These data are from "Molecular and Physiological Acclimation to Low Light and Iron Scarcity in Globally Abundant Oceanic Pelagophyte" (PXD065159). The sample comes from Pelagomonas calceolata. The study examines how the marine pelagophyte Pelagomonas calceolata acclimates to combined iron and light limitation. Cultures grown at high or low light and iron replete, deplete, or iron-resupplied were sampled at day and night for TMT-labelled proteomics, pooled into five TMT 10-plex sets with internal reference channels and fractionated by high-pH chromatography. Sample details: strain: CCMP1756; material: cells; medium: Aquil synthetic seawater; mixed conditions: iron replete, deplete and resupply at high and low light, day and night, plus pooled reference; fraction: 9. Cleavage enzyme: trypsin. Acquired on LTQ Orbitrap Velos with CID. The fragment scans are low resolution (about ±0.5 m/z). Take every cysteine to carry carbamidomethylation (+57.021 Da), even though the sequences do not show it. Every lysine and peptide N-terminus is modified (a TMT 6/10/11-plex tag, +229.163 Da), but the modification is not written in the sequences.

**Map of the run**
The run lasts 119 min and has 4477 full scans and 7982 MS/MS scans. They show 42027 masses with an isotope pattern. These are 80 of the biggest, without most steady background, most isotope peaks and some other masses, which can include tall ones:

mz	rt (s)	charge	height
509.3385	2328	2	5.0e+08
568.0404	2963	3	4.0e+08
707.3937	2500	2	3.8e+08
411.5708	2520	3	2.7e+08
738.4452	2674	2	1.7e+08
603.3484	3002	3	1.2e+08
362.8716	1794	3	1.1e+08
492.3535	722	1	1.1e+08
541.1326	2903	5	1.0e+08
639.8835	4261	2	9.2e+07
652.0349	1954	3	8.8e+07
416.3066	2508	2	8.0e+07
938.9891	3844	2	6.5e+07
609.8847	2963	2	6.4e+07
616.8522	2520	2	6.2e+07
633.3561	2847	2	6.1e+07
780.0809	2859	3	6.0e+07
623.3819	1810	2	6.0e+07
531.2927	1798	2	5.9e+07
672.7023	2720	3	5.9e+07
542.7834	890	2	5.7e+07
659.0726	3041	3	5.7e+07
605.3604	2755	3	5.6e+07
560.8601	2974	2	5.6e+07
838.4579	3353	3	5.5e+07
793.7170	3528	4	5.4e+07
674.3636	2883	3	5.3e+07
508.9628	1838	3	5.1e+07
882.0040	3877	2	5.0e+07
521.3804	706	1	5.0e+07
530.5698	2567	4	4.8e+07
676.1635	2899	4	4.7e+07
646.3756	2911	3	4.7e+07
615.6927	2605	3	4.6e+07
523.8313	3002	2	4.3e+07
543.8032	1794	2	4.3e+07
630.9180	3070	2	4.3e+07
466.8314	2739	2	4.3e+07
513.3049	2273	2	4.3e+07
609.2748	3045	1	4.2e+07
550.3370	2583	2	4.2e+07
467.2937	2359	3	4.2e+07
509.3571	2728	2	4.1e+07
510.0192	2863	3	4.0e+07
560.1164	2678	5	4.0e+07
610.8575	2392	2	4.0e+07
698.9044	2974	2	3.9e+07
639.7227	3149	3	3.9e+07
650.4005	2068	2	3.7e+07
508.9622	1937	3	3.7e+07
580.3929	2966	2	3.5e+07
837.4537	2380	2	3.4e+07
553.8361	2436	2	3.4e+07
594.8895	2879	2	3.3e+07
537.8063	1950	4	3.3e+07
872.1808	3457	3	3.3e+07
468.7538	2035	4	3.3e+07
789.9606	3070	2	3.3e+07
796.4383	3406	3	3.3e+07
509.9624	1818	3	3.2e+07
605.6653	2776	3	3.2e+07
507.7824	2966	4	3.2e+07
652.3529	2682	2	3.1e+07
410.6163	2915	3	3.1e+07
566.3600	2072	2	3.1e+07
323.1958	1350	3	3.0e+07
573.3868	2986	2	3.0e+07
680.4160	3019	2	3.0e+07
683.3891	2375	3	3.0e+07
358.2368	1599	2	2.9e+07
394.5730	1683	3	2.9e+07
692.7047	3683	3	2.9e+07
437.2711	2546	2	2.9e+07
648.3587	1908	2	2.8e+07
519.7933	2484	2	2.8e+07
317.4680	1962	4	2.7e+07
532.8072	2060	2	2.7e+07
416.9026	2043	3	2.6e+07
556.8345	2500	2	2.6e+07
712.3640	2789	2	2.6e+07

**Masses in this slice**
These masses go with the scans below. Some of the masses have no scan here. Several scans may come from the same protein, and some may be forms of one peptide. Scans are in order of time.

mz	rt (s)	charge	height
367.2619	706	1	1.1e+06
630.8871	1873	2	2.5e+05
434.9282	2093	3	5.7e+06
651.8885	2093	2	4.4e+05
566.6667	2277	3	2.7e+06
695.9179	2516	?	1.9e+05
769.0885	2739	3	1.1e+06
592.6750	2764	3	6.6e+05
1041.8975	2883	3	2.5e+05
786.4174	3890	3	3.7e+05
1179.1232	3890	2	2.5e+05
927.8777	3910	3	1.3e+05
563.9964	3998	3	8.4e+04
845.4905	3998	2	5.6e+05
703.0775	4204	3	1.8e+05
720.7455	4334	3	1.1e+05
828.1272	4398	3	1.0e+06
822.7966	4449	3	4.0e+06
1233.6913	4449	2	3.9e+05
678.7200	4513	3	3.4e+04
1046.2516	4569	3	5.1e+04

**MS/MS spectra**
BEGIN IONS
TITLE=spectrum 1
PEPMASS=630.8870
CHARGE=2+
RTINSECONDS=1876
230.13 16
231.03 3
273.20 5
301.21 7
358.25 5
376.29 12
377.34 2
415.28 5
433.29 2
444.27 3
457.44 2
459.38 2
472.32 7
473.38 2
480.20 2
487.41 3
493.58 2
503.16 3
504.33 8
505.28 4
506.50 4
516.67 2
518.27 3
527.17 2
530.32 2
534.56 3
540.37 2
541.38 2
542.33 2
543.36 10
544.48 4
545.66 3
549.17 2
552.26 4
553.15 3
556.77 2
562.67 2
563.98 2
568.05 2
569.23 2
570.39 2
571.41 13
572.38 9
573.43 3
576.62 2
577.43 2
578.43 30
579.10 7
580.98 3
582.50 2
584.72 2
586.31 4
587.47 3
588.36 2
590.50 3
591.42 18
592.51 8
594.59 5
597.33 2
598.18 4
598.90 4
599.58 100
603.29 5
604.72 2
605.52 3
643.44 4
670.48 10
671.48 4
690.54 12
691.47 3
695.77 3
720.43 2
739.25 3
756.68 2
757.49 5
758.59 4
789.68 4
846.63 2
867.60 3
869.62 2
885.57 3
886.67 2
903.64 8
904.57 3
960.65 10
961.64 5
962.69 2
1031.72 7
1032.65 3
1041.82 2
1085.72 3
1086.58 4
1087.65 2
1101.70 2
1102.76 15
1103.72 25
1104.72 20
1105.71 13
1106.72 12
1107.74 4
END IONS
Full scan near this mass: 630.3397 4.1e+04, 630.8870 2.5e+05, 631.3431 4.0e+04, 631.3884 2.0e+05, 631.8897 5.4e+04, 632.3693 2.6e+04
Peptide call: AGGGVVSQK
How sure: 99%
Protein: ABM domain-containing protein (PECAL_3P05680, A0A8J2SH09)
Ion assignments: {"273.20": "a1", "301.21": "b1", "358.25": "b2", "376.29": "y1", "377.34": "y1+i", "415.28": "b3", "472.32": "b4", "473.38": "b4+i", "504.33": "y2", "543.36": "a5", "571.41": "b5", "591.42": "y3", "592.51": "y3+i", "670.48": "b6", "671.48": "b6+i", "690.54": "y4", "691.47": "y4+i", "757.49": "b7", "867.60": "b8-H2O", "903.64": "y7", "904.57": "y7+i", "960.65": "y8", "961.64": "y8+i"}

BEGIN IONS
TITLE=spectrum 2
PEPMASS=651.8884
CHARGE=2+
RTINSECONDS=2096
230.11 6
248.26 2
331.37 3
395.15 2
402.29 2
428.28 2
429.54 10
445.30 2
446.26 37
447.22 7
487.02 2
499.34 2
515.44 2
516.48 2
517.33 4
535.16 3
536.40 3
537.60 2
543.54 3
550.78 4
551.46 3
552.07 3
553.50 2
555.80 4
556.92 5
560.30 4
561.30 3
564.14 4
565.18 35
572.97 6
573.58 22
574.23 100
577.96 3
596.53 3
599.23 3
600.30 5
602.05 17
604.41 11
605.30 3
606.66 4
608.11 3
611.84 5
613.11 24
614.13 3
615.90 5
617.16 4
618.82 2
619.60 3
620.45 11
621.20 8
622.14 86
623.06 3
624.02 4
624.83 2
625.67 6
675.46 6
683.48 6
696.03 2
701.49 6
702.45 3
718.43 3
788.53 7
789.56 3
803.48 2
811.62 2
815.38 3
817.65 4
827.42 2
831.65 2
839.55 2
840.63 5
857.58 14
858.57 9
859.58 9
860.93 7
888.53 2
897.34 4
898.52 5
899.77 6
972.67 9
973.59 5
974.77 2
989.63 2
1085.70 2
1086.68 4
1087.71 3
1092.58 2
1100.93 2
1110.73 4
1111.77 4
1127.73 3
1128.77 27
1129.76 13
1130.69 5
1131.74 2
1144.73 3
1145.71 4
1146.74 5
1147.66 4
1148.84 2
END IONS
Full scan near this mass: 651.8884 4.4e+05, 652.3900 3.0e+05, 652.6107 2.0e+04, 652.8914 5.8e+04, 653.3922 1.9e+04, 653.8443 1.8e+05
Peptide call: TDASALALRR
How sure: 95%
Protein: Uncharacterized protein (PCAL00307_LOCUS18317, A0A7S4EC60)
Ion assignments: {"428.28": "b2-H2O", "429.54": "y8²⁺", "446.26": "b2", "447.22": "b2+i", "499.34": "b3-H2O", "515.44": "y4", "517.33": "b3", "565.18": "b9²⁺", "604.41": "b4", "605.30": "b4+i", "675.46": "b5", "788.53": "b6", "789.56": "b6+i", "840.63": "y8-NH3", "857.58": "y8", "858.57": "y8+i", "859.58": "b7", "972.67": "y9 or b8", "1110.73": "b9-H2O", "1111.77": "b9-NH3", "1128.77": "b9", "1129.76": "b9+i"}

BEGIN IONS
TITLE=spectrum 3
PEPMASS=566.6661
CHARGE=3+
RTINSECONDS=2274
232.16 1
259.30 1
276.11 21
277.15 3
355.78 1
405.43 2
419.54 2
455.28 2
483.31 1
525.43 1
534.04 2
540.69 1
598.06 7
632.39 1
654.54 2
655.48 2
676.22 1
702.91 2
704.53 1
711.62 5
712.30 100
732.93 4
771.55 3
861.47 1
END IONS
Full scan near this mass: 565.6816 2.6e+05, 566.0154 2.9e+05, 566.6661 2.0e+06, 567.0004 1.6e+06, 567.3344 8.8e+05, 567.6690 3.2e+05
Peptide call: GRVPVVAGTGAIDTR
How sure: 99%
Protein: 4-hydroxy-tetrahydrodipicolinate synthase (PECAL_6P10050, A0A8J2T030)
Ion assignments: {"276.11": "y2", "455.28": "b7²⁺", "598.06": "b11²⁺", "702.91": "b13-H2O²⁺", "712.30": "b13²⁺", "861.47": "y9"}

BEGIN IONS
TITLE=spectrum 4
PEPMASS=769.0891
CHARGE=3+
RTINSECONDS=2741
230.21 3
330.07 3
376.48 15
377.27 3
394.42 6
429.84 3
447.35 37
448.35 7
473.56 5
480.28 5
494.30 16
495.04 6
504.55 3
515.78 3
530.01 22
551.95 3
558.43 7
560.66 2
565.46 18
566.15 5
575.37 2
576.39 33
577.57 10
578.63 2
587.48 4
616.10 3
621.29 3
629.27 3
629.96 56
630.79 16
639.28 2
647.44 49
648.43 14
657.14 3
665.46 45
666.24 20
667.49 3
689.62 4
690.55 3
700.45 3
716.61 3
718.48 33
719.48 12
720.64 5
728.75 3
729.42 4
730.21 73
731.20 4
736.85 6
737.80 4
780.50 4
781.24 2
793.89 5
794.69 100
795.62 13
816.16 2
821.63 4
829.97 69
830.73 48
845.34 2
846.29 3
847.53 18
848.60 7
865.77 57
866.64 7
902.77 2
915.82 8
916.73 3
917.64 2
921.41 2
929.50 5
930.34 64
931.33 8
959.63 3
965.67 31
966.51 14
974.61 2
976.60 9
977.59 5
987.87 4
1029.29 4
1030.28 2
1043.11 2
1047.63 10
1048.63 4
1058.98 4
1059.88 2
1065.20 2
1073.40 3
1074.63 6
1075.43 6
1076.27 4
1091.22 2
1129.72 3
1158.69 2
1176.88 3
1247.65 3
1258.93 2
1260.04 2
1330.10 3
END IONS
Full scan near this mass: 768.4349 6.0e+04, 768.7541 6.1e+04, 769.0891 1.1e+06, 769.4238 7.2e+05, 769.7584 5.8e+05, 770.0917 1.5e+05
Peptide call: KAEAEAAEAEEAAEAK
How sure: 99%
Protein: Uncharacterized protein (PECAL_5P14140, A0A8J2STS0)
Ion assignments: {"376.48": "y1", "447.35": "y2", "448.35": "y2+i", "494.30": "b5²⁺", "530.01": "b6²⁺", "558.43": "y3-H2O", "565.46": "b7²⁺", "576.39": "y3", "577.57": "y3+i", "587.48": "b1", "629.96": "b8²⁺", "647.44": "y4", "648.43": "y4+i", "665.46": "b9²⁺", "700.45": "y5-H2O", "718.48": "y5", "719.48": "y5+i", "730.21": "b10²⁺", "794.69": "b11²⁺", "829.97": "b12²⁺", "847.53": "y6", "848.60": "y6+i", "865.77": "b13²⁺", "930.34": "b14²⁺", "965.67": "b15²⁺", "976.60": "y7", "977.59": "y7+i", "1047.63": "y8", "1048.63": "y8+i", "1129.72": "b7", "1247.65": "y10"}

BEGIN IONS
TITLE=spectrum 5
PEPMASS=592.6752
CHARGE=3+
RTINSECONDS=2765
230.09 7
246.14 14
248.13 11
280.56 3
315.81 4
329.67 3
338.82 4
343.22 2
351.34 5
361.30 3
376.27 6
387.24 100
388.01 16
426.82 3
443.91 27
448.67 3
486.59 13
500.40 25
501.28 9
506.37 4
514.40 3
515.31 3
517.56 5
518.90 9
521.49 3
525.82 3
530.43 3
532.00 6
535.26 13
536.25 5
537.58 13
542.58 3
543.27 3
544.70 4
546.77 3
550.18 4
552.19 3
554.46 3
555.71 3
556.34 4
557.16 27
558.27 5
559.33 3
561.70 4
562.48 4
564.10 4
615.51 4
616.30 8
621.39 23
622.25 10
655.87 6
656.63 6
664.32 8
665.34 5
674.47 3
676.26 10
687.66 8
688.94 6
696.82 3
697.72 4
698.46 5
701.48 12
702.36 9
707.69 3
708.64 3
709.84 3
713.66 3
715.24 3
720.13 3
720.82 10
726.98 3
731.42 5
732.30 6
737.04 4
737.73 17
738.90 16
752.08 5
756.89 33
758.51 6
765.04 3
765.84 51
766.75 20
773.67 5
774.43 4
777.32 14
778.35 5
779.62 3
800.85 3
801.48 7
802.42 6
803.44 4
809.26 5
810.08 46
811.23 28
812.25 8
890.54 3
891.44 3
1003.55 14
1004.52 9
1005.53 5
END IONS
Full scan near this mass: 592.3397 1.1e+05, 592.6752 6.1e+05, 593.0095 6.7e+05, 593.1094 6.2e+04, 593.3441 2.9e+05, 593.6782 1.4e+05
Peptide call: KADLILECEAR
How sure: 99%
Protein: Uncharacterized protein (PECAL_5P14140, A0A8J2STS0)
Ion assignments: {"246.14": "y2", "387.24": "b3²⁺", "443.91": "b4²⁺", "500.40": "b5²⁺", "535.26": "y4", "536.25": "y4+i", "557.16": "b6²⁺", "621.39": "b7²⁺", "664.32": "y5", "701.48": "b8²⁺", "756.89": "b9-H2O²⁺", "765.84": "b9²⁺", "777.32": "y6", "778.35": "y6+i", "890.54": "y7", "1003.55": "y8", "1004.52": "y8+i"}

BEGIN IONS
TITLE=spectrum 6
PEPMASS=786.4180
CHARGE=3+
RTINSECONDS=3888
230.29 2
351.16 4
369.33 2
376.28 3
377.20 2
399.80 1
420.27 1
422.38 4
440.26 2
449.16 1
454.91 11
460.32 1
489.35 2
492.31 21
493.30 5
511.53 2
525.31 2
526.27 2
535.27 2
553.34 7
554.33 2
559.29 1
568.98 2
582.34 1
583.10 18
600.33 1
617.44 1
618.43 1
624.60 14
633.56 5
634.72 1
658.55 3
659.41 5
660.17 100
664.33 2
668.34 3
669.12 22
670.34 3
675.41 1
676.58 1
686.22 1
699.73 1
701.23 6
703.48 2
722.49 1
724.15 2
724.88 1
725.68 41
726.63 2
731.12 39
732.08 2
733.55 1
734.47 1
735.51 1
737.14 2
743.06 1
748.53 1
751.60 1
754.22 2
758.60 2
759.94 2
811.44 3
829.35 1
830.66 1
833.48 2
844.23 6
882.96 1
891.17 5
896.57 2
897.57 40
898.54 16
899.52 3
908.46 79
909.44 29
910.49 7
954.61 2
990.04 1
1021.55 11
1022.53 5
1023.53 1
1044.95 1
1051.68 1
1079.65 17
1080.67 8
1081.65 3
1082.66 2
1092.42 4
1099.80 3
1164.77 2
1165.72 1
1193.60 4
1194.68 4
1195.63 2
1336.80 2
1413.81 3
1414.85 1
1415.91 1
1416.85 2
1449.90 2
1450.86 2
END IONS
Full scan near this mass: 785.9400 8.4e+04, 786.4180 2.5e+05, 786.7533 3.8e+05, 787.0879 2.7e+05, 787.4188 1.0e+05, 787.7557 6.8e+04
Peptide call: LTQEPVPGITAIPFEDNMR
How sure: 99%
Protein: E2 ubiquitin-conjugating enzyme (PECAL_1P29980, A0A8J2WSD8)
Ion assignments: {"454.91": "y7²⁺", "511.53": "y8²⁺", "583.10": "b9²⁺", "624.60": "b10-H2O²⁺", "633.56": "b10²⁺", "660.17": "b11-H2O²⁺", "669.12": "b11²⁺", "725.68": "b12²⁺", "731.12": "y13²⁺", "811.44": "y6", "897.57": "b6", "898.54": "b6+i", "908.46": "y7", "909.44": "y7+i", "1021.55": "y8", "1022.53": "y8+i", "1193.60": "y10", "1449.90": "b12", "1450.86": "b12+i"}

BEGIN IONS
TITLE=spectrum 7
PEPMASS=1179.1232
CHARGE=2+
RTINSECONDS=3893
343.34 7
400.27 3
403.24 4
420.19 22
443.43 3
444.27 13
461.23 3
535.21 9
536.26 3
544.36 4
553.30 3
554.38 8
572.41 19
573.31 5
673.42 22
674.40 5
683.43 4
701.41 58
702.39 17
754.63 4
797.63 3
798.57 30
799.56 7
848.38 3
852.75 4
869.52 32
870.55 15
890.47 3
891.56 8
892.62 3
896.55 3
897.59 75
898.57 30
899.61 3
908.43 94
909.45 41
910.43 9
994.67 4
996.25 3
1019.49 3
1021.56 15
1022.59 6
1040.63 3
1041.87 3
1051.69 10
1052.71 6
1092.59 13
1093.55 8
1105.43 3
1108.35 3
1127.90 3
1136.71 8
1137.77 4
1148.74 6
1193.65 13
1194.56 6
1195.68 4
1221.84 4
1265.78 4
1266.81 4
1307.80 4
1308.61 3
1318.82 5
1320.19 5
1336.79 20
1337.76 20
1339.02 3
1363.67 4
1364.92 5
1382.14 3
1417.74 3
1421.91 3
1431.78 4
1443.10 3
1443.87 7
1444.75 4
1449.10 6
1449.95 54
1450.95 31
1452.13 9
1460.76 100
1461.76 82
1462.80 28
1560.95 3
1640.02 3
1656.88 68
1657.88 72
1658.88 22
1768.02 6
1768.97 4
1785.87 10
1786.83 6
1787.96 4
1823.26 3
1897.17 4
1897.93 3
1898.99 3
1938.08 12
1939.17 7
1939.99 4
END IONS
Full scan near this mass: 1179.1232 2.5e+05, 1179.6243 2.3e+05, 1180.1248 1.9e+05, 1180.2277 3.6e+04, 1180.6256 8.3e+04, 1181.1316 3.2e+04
Same neutral mass as scan 6, in a different charge state and at about the same time. Shared peaks include that scan's b6, b12, y7, y8 and y10.
Peptide call: LTQEPVPGITAIPFEDNMR
How sure: 99%
Protein: E2 ubiquitin-conjugating enzyme (PECAL_1P29980, A0A8J2WSD8)
Ion assignments: {"343.34": "b1", "403.24": "y3-NH3", "420.19": "y3", "444.27": "b2", "535.21": "y4", "536.26": "y4+i", "544.36": "a3", "554.38": "b3-H2O", "572.41": "b3", "573.31": "b3+i", "673.42": "a4", "683.43": "b4-H2O", "701.41": "b4", "702.39": "b4+i", "798.57": "b5", "799.56": "b5+i", "869.52": "a6", "890.47": "y7-H2O", "897.59": "b6", "898.57": "b6+i", "908.43": "y7", "909.45": "y7+i", "994.67": "b7", "1021.56": "y8", "1022.59": "y8+i", "1051.69": "b8", "1052.71": "b8+i", "1092.59": "y9", "1093.55": "y9+i", "1136.71": "a9", "1193.65": "y10", "1194.56": "y10+i", "1265.78": "b10", "1266.81": "b10+i", "1318.82": "b11-H2O", "1336.79": "b11", "1337.76": "b11+i", "1363.67": "y12", "1421.91": "a12", "1431.78": "b12-H2O", "1449.95": "b12", "1450.95": "b12+i", "1460.76": "y13", "1461.76": "y13+i", "1656.88": "y15", "1657.88": "y15+i", "1785.87": "y16", "1786.83": "y16+i", "1938.08": "b16", "1939.17": "b16+i"}

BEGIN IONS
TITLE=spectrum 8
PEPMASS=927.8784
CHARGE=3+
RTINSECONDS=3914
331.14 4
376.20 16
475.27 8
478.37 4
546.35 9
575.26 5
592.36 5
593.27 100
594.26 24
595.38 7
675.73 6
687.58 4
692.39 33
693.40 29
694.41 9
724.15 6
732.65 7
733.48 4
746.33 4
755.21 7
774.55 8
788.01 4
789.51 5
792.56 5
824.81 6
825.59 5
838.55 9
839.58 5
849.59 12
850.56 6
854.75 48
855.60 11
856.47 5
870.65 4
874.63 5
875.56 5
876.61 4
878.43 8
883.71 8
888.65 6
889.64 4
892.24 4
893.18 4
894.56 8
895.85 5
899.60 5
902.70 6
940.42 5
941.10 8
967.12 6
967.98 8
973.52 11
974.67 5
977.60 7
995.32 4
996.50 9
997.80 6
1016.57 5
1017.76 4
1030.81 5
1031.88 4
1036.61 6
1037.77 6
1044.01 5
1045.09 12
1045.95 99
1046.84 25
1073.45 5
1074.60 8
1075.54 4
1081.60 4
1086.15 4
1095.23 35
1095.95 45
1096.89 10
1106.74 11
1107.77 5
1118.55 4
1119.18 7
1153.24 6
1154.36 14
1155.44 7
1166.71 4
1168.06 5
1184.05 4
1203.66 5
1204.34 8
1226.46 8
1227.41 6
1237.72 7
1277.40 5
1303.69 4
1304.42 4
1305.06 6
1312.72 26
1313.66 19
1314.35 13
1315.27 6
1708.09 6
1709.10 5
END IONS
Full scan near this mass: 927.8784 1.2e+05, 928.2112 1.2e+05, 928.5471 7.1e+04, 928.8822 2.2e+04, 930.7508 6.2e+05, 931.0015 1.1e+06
Peptide call: TFDVPIATPFKEQGVFAVK
How sure: 99%
Protein: Calponin-homology (CH) domain-containing protein (PECAL_2P12840, A0A8J2SD40)
Ion assignments: {"331.14": "b1", "376.20": "y1", "475.27": "y2", "478.37": "b2", "546.35": "y3", "575.26": "b3-H2O", "593.27": "b3", "594.26": "b3+i", "692.39": "b4", "693.40": "y4", "694.41": "y4+i", "732.65": "y9²⁺", "774.55": "y5-H2O", "789.51": "b5", "792.56": "y5", "838.55": "b11²⁺", "849.59": "y6", "850.56": "y6+i", "854.75": "y11²⁺", "967.12": "b13²⁺", "973.52": "b7", "974.67": "b7+i", "977.60": "y7", "1045.09": "b15²⁺", "1045.95": "y15²⁺", "1074.60": "b8", "1075.54": "b8+i", "1095.23": "y16²⁺", "1106.74": "y8", "1107.77": "y8+i", "1118.55": "b16²⁺", "1154.36": "b17²⁺", "1203.66": "b18²⁺", "1708.09": "y11", "1709.10": "y11+i"}

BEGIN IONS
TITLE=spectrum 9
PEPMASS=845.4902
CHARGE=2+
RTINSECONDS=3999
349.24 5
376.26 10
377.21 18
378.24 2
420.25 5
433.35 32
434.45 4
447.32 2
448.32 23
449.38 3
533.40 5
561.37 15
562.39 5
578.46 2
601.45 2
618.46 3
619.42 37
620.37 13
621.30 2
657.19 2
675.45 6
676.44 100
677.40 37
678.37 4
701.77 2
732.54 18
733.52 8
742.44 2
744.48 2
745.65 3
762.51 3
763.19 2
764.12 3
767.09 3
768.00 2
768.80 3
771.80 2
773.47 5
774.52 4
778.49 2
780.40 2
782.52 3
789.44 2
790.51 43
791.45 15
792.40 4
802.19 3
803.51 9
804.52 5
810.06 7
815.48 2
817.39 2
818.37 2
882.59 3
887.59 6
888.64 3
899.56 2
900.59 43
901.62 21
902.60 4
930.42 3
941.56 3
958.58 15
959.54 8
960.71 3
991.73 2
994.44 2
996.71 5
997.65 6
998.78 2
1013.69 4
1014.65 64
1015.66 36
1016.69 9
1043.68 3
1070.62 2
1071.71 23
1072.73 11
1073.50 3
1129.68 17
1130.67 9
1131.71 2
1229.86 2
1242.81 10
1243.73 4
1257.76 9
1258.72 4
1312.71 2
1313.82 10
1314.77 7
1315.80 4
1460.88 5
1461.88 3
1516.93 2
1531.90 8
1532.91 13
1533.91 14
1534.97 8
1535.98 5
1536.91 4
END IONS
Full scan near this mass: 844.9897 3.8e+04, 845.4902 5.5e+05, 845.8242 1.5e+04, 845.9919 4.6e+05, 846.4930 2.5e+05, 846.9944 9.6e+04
Peptide call: FALDNPALWGK
How sure: 99%
Protein: Sugar phosphate transporter domain-containing protein (PECAL_2P13360, A0A8J2SJG9)
Ion assignments: {"349.24": "a1", "376.26": "y1", "377.21": "b1", "378.24": "b1+i", "420.25": "a2", "433.35": "y2", "434.45": "y2+i", "448.32": "b2", "449.38": "b2+i", "533.40": "a3", "561.37": "b3", "562.39": "b3+i", "601.45": "y3-H2O", "619.42": "y3", "620.37": "y3+i", "676.44": "b4", "677.40": "b4+i", "732.54": "y4", "733.52": "y4+i", "762.51": "a5", "773.47": "b5-NH3", "790.51": "b5", "791.45": "b5+i", "803.51": "y5", "804.52": "y5+i", "882.59": "y6-H2O", "887.59": "b6", "888.64": "b6+i", "900.59": "y6", "901.62": "y6+i", "941.56": "b7-NH3", "958.58": "b7", "959.54": "b7+i", "997.65": "y7-NH3", "998.78": "y7-NH3+i", "1014.65": "y7", "1015.66": "y7+i", "1043.68": "a8", "1071.71": "b8", "1072.73": "b8+i", "1129.68": "y8", "1130.67": "y8+i", "1242.81": "y9", "1243.73": "y9+i", "1257.76": "b9", "1258.72": "b9+i", "1313.82": "y10", "1314.77": "b10", "1315.80": "b10+i"}

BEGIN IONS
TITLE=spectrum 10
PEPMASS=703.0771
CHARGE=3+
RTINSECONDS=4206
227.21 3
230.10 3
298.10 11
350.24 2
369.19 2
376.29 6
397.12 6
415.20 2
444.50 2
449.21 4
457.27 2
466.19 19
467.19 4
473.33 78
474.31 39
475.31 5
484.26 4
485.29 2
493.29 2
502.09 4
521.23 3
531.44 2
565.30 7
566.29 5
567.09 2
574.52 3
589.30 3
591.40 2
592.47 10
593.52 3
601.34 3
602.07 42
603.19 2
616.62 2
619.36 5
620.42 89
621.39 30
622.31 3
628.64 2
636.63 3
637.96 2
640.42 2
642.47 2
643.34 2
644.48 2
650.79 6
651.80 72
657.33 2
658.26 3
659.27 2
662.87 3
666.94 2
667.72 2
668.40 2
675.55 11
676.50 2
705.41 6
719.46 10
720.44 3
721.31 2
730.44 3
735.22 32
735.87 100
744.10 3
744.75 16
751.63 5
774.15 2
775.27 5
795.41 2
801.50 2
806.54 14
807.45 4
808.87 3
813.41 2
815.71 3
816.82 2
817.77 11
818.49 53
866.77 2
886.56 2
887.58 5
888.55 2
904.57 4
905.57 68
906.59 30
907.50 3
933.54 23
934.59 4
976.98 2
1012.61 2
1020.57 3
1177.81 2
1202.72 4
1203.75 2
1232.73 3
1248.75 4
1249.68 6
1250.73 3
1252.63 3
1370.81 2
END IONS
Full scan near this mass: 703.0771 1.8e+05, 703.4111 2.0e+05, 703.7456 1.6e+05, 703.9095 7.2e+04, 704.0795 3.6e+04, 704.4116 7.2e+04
Peptide call: FTINSIPEAVSVFPK
How sure: 99%
Protein: HECT-type E3 ubiquitin transferase (PECAL_3P18630, A0A8J2SSD7)
Ion assignments: {"376.29": "y1", "473.33": "y2", "591.40": "b3", "602.07": "y9²⁺ or b9²⁺", "620.42": "y3", "621.39": "y3+i", "651.80": "b10²⁺", "705.41": "b4", "719.46": "y4", "720.44": "y4+i", "744.75": "b12²⁺", "806.54": "y5", "807.45": "y5+i", "815.71": "y13²⁺", "817.77": "b13²⁺", "905.57": "y6 or b6", "1370.81": "b11-H2O"}

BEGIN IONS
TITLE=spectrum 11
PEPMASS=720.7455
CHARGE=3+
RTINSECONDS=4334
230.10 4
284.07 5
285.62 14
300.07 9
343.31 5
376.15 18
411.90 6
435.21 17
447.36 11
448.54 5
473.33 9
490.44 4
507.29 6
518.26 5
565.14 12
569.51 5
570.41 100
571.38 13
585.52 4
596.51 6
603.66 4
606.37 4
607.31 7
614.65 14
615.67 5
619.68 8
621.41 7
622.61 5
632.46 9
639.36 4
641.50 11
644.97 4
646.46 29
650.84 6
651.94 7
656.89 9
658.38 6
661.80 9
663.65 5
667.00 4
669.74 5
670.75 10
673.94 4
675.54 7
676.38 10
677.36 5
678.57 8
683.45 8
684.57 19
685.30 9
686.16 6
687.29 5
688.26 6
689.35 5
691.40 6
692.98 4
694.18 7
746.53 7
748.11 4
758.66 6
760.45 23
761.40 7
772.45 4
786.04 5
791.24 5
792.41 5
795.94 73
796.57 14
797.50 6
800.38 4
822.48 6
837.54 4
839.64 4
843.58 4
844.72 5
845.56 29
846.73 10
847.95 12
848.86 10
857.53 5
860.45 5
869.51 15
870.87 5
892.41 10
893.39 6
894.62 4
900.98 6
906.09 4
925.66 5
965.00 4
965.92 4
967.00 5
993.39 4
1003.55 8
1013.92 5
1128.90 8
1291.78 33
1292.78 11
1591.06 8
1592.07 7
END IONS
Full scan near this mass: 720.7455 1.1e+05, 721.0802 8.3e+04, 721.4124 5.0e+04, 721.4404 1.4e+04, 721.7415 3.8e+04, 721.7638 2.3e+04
Peptide call: LELFLPADYPMAPPK
How sure: 99%
Protein: E2 ubiquitin-conjugating enzyme (PECAL_1P29980, A0A8J2WSD8)
Ion assignments: {"343.31": "b1", "376.15": "y1", "435.21": "y6²⁺", "473.33": "y2", "507.29": "b7²⁺", "565.14": "b8²⁺", "570.41": "y3", "571.38": "y3+i", "585.52": "b3", "641.50": "y4", "646.46": "b9²⁺", "658.38": "y10²⁺", "760.45": "b11²⁺", "772.45": "y5", "795.94": "b12²⁺", "845.56": "b5", "846.73": "b5+i", "869.51": "y6", "1291.78": "b9", "1292.78": "b9+i"}

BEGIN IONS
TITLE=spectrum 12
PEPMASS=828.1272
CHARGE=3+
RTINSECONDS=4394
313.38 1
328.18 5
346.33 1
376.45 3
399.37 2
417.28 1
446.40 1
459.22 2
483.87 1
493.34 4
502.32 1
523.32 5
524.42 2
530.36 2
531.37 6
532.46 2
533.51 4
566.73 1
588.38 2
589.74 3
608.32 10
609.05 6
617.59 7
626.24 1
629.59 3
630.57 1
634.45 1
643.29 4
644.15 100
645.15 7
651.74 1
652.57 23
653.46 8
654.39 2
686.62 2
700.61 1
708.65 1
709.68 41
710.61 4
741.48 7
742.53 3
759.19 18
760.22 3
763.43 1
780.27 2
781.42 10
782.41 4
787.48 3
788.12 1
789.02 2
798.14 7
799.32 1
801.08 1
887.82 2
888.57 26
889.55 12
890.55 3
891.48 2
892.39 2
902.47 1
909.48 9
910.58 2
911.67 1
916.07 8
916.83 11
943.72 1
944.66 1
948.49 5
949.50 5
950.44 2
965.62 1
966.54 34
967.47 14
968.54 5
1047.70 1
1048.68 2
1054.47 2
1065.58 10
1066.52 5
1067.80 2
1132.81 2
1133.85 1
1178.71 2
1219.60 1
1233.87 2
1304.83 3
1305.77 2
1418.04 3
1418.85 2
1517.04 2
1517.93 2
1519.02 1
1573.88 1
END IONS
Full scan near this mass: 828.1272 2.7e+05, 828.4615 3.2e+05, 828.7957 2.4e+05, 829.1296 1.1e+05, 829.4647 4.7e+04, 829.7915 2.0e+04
Peptide call: TSLPIFPFTAIVGQEEM[+15.9949]K
How sure: 99%
Protein: Magnesium chelatase (PCAL00307_LOCUS2124, A0A7S3ZL29)
Ion assignments: {"376.45": "y1", "523.32": "y2", "524.42": "y2+i", "531.37": "b3", "532.46": "b3+i", "533.51": "y7²⁺", "608.32": "b9-H2O²⁺", "617.59": "b9²⁺", "644.15": "b10-H2O²⁺", "652.57": "y3 or b10²⁺", "709.68": "b11²⁺", "741.48": "b5", "742.53": "b5+i", "759.19": "b12²⁺", "781.42": "y4", "782.41": "y4+i", "787.48": "b13²⁺", "789.02": "y12-H2O²⁺", "798.14": "y12²⁺", "888.57": "b6", "889.55": "b6+i", "909.48": "y5", "910.58": "y5+i", "916.07": "b15²⁺", "948.49": "y6-H2O", "949.50": "y6-NH3", "950.44": "y6-NH3+i", "966.54": "y6", "967.47": "y6+i", "1065.58": "y7", "1066.52": "y7+i", "1178.71": "y8", "1304.83": "b10", "1305.77": "b10+i", "1517.04": "b12", "1517.93": "b12+i"}

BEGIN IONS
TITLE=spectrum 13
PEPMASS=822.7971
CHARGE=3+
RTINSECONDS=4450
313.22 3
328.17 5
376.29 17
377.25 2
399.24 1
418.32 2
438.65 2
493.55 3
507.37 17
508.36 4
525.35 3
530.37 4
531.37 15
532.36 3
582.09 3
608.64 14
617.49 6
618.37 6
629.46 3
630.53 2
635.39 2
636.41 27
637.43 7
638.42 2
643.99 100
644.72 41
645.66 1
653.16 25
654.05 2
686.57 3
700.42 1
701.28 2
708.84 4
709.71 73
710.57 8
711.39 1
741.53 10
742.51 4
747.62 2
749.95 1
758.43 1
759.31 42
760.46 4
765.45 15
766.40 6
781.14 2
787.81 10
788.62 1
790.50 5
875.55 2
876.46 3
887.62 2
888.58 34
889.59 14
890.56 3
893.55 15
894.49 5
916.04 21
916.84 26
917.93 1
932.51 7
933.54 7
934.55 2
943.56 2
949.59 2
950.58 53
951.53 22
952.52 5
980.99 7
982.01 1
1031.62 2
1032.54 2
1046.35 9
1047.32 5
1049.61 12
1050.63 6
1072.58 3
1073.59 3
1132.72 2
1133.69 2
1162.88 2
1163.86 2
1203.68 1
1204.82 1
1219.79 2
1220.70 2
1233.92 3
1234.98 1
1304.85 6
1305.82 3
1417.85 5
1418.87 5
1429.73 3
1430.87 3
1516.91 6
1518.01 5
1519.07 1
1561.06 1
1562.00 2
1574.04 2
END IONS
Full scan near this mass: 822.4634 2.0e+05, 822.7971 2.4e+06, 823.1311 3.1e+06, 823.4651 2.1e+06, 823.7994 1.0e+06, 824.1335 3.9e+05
Against scan 12, this peptide measures about 15.99 Da lighter. Recurring here: that scan's b6, b10, b11²⁺, b12, b12²⁺, b13²⁺, b15²⁺ and y1. Moved by the same mass: scan 12's y2 to 507.37, y4 to 765.45, y5 to 893.55, y6 to 950.58, y7 to 1049.61.
Peptide call: TSLPIFPFTAIVGQEEMK
How sure: 99%
Protein: Magnesium chelatase (PCAL00307_LOCUS2124, A0A7S3ZL29)
Ion assignments: {"376.29": "y1", "377.25": "y1+i", "418.32": "b2", "507.37": "y2", "508.36": "y2+i", "525.35": "y7²⁺", "531.37": "b3", "532.36": "b3+i", "608.64": "b9-H2O²⁺ or y9-H2O²⁺", "618.37": "y3-H2O", "636.41": "y3", "637.43": "y3+i", "643.99": "b10-H2O²⁺", "653.16": "b10²⁺", "709.71": "b11²⁺", "741.53": "b5", "742.51": "b5+i", "759.31": "b12²⁺", "765.45": "y4", "766.40": "y4+i", "787.81": "b13²⁺", "875.55": "y5-H2O", "876.46": "y5-NH3", "888.58": "b6", "889.59": "b6+i", "893.55": "y5", "894.49": "y5+i", "916.04": "b15²⁺", "932.51": "y6-H2O", "933.54": "y6-NH3", "934.55": "y6-NH3+i", "950.58": "y6", "951.53": "y6+i", "1032.54": "y7-NH3", "1046.35": "b17²⁺", "1049.61": "y7", "1050.63": "y7+i", "1132.72": "b8", "1133.69": "b8+i", "1304.85": "b10", "1305.82": "b10+i", "1417.85": "b11", "1418.87": "b11+i", "1516.91": "b12", "1518.01": "b12+i", "1574.04": "b13"}

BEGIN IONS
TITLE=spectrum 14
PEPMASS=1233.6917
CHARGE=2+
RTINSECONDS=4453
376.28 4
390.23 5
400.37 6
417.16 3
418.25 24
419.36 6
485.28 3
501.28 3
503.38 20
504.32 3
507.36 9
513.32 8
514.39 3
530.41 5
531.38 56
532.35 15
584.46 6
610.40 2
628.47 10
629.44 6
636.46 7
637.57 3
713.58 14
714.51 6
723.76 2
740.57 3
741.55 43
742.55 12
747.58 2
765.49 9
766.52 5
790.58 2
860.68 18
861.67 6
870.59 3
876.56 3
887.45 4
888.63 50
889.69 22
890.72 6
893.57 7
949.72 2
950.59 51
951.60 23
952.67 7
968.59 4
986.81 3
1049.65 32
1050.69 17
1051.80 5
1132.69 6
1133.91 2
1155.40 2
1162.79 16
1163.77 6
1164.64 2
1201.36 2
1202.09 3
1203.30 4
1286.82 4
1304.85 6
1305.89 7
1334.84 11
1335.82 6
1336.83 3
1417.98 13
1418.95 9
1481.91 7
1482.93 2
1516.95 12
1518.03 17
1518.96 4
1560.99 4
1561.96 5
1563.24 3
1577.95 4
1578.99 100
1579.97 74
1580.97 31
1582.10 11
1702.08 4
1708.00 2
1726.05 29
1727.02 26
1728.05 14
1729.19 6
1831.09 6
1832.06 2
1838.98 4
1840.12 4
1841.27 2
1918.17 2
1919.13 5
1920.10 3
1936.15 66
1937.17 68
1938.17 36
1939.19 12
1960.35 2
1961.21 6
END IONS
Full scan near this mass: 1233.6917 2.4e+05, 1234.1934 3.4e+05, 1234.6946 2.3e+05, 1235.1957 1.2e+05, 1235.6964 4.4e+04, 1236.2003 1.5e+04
Same neutral mass as scan 13, in a different charge state and at about the same time. The peaks in common include scan 13's b12, y1, y2, y3, y4, y5, y6 and y7.
Peptide call: TSLPIFPFTAIVGQEEMK
How sure: 99%
Protein: Magnesium chelatase (PCAL00307_LOCUS2124, A0A7S3ZL29)
Ion assignments: {"376.28": "y1", "400.37": "b2-H2O", "418.25": "b2", "419.36": "b2+i", "503.38": "a3", "507.36": "y2", "513.32": "b3-H2O", "531.38": "b3", "532.35": "b3+i", "610.40": "b4-H2O", "628.47": "b4", "636.46": "y3", "637.57": "y3+i", "713.58": "a5", "741.55": "b5", "742.55": "b5+i", "747.58": "y4-H2O", "765.49": "y4", "766.52": "y4+i", "860.68": "a6", "870.59": "b6-H2O", "876.56": "y5-NH3", "888.63": "b6", "889.69": "b6+i", "893.57": "y5", "950.59": "y6", "951.60": "y6+i", "1049.65": "y7", "1050.69": "y7+i", "1132.69": "b8", "1162.79": "y8", "1163.77": "y8+i", "1286.82": "b10-H2O", "1304.85": "b10", "1334.84": "y10", "1335.82": "y10+i", "1417.98": "b11", "1418.95": "b11+i", "1481.91": "y11", "1482.93": "y11+i", "1516.95": "b12", "1560.99": "y12-H2O", "1561.96": "y12-NH3", "1578.99": "y12", "1579.97": "y12+i", "1702.08": "b14", "1708.00": "y13-H2O", "1726.05": "y13", "1727.02": "y13+i", "1831.09": "b15", "1832.06": "b15+i", "1918.17": "y15-H2O", "1919.13": "y15-NH3", "1920.10": "y15-NH3+i", "1936.15": "y15", "1937.17": "y15+i"}

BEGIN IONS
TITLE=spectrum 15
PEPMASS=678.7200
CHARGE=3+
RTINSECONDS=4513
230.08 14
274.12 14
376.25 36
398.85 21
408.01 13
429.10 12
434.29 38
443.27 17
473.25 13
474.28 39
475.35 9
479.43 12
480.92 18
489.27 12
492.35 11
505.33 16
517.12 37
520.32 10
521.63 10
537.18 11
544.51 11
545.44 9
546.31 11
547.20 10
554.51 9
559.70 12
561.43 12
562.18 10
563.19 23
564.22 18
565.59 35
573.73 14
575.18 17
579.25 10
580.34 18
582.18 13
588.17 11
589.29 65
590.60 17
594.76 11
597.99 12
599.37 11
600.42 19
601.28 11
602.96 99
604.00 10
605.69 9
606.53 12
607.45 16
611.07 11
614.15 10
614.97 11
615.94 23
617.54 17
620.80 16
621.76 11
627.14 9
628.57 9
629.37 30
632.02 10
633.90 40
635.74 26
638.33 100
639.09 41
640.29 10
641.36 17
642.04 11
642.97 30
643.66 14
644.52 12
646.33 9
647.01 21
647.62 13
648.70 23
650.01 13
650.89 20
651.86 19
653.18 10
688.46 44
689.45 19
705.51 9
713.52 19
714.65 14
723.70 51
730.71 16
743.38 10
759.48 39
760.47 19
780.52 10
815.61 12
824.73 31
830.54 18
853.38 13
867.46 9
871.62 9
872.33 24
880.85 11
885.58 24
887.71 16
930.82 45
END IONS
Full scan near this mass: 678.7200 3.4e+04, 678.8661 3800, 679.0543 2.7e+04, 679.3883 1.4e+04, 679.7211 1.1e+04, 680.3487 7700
Peptide call: VASLLTAFDGAAVDSLVR
How sure: 99%
Protein: URB1 C-terminal domain-containing protein (PECAL_5P08440, A0A8J2SWF5)
Ion assignments: {"274.12": "y2", "474.28": "y4", "475.35": "y4+i", "565.59": "b9-H2O²⁺", "589.29": "y5", "600.42": "b4", "602.96": "b10²⁺", "611.07": "y12²⁺", "629.37": "b11-H2O²⁺", "638.33": "b11²⁺", "688.46": "y6", "689.45": "y6+i", "713.52": "b5", "723.70": "b13²⁺", "759.48": "y7", "760.47": "y7+i", "824.73": "b15²⁺", "830.54": "y8", "885.58": "b7", "930.82": "b17²⁺"}

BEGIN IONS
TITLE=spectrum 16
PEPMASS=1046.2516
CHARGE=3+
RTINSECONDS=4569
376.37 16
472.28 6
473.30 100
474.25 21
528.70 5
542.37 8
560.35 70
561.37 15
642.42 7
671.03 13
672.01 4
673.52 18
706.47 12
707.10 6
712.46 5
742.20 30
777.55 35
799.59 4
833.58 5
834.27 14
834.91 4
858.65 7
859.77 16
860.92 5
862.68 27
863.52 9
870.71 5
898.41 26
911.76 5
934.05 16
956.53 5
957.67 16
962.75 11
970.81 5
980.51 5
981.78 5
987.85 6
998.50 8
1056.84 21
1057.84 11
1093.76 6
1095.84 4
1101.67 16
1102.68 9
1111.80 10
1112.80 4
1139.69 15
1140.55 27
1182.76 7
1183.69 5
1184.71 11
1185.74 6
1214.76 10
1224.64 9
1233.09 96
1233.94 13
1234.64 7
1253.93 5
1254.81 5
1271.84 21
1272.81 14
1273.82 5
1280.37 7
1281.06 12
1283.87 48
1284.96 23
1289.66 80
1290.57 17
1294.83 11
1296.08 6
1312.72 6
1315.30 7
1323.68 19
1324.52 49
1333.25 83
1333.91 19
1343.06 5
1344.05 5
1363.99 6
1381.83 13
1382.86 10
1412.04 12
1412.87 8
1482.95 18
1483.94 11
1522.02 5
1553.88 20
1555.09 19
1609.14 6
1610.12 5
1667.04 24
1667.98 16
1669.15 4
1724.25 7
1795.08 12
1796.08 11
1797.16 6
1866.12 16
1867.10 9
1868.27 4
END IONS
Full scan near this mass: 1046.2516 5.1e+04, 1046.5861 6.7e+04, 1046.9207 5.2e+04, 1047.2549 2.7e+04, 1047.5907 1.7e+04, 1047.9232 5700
Peptide call: GLDDLDVVQVGAAALGAAGLNQWISPK
How sure: 99%
Protein: Uncharacterized protein (PCAL00307_LOCUS18317, A0A7S4EC60)
Ion assignments: {"376.37": "y1", "473.30": "y2", "474.25": "y2+i", "560.35": "y3", "561.37": "y3+i", "673.52": "y4", "742.20": "b13²⁺", "777.55": "b14²⁺", "834.27": "b15²⁺", "858.65": "b6", "859.77": "y5", "860.92": "y5+i", "862.68": "b16²⁺", "898.41": "b17²⁺", "957.67": "b7", "987.85": "y6", "1056.84": "b8", "1057.84": "b8+i", "1101.67": "y7", "1102.68": "y7+i", "1139.69": "b22²⁺", "1140.55": "y21²⁺", "1184.71": "b9", "1185.74": "b9+i", "1214.76": "y8", "1233.09": "b23²⁺", "1271.84": "y9", "1272.81": "y9+i", "1280.37": "b24-H2O²⁺", "1283.87": "b10", "1284.96": "b10+i", "1289.66": "b24²⁺", "1323.68": "b11-NH3 or b25-H2O²⁺", "1343.06": "y10", "1344.05": "y10+i", "1412.04": "b12", "1412.87": "b12+i", "1482.95": "b13", "1483.94": "b13+i", "1553.88": "b14", "1667.04": "b15", "1667.98": "b15+i", "1795.08": "b17", "1796.08": "b17+i", "1866.12": "b18", "1867.10": "b18+i"}

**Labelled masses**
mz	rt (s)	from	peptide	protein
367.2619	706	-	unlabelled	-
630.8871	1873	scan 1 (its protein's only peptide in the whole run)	AGGGVVSQK	ABM domain-containing protein (A0A8J2SH09) (rests on one peptide)
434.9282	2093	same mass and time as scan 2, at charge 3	TDASALALRR	Uncharacterized protein (A0A7S4EC60)
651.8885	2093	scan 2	TDASALALRR	Uncharacterized protein (A0A7S4EC60)
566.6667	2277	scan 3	GRVPVVAGTGAIDTR	4-hydroxy-tetrahydrodipicolinate synthase (A0A8J2T030)
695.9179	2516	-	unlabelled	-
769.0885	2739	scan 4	KAEAEAAEAEEAAEAK	Uncharacterized protein (A0A8J2STS0)
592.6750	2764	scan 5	KADLILECEAR	Uncharacterized protein (A0A8J2STS0)
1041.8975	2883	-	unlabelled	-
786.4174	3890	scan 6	LTQEPVPGITAIPFEDNMR	E2 ubiquitin-conjugating enzyme (A0A8J2WSD8)
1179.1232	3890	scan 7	LTQEPVPGITAIPFEDNMR	E2 ubiquitin-conjugating enzyme (A0A8J2WSD8)
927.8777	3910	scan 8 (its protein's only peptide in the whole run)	TFDVPIATPFKEQGVFAVK	Calponin-homology (CH) domain-containing protein (A0A8J2SD40) (rests on one peptide)
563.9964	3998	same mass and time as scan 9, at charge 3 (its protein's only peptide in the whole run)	FALDNPALWGK	Sugar phosphate transporter domain-containing protein (A0A8J2SJG9) (rests on one peptide)
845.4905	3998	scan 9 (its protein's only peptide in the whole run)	FALDNPALWGK	Sugar phosphate transporter domain-containing protein (A0A8J2SJG9) (rests on one peptide)
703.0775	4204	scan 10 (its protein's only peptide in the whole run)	FTINSIPEAVSVFPK	HECT-type E3 ubiquitin transferase (A0A8J2SSD7) (rests on one peptide)
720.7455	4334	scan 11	LELFLPADYPMAPPK	E2 ubiquitin-conjugating enzyme (A0A8J2WSD8)
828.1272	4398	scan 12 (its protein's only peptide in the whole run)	TSLPIFPFTAIVGQEEM[+15.9949]K	Magnesium chelatase (A0A7S3ZL29) (rests on one peptide)
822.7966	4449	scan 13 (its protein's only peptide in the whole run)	TSLPIFPFTAIVGQEEMK	Magnesium chelatase (A0A7S3ZL29) (rests on one peptide)
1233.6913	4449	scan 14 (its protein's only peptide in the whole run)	TSLPIFPFTAIVGQEEMK	Magnesium chelatase (A0A7S3ZL29) (rests on one peptide)
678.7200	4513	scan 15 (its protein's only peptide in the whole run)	VASLLTAFDGAAVDSLVR	URB1 C-terminal domain-containing protein (A0A8J2SWF5) (rests on one peptide)
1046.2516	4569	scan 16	GLDDLDVVQVGAAALGAAGLNQWISPK	Uncharacterized protein (A0A7S4EC60)

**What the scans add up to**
- Scans 2 and 16: 2 peptides of Uncharacterized protein (PCAL00307_LOCUS18317, A0A7S4EC60). These scans cover residues 31-57 and 68-77 of its 254 residues.
- Scans 4 and 5: 2 peptides of Uncharacterized protein (PECAL_5P14140, A0A8J2STS0). These scans cover residues 250-265 and 422-432 of its 459 residues.
- Scans 6, 7 and 11: 2 peptides of E2 ubiquitin-conjugating enzyme (PECAL_1P29980, A0A8J2WSD8). These scans cover residues 14-32 and 53-67 of its 151 residues.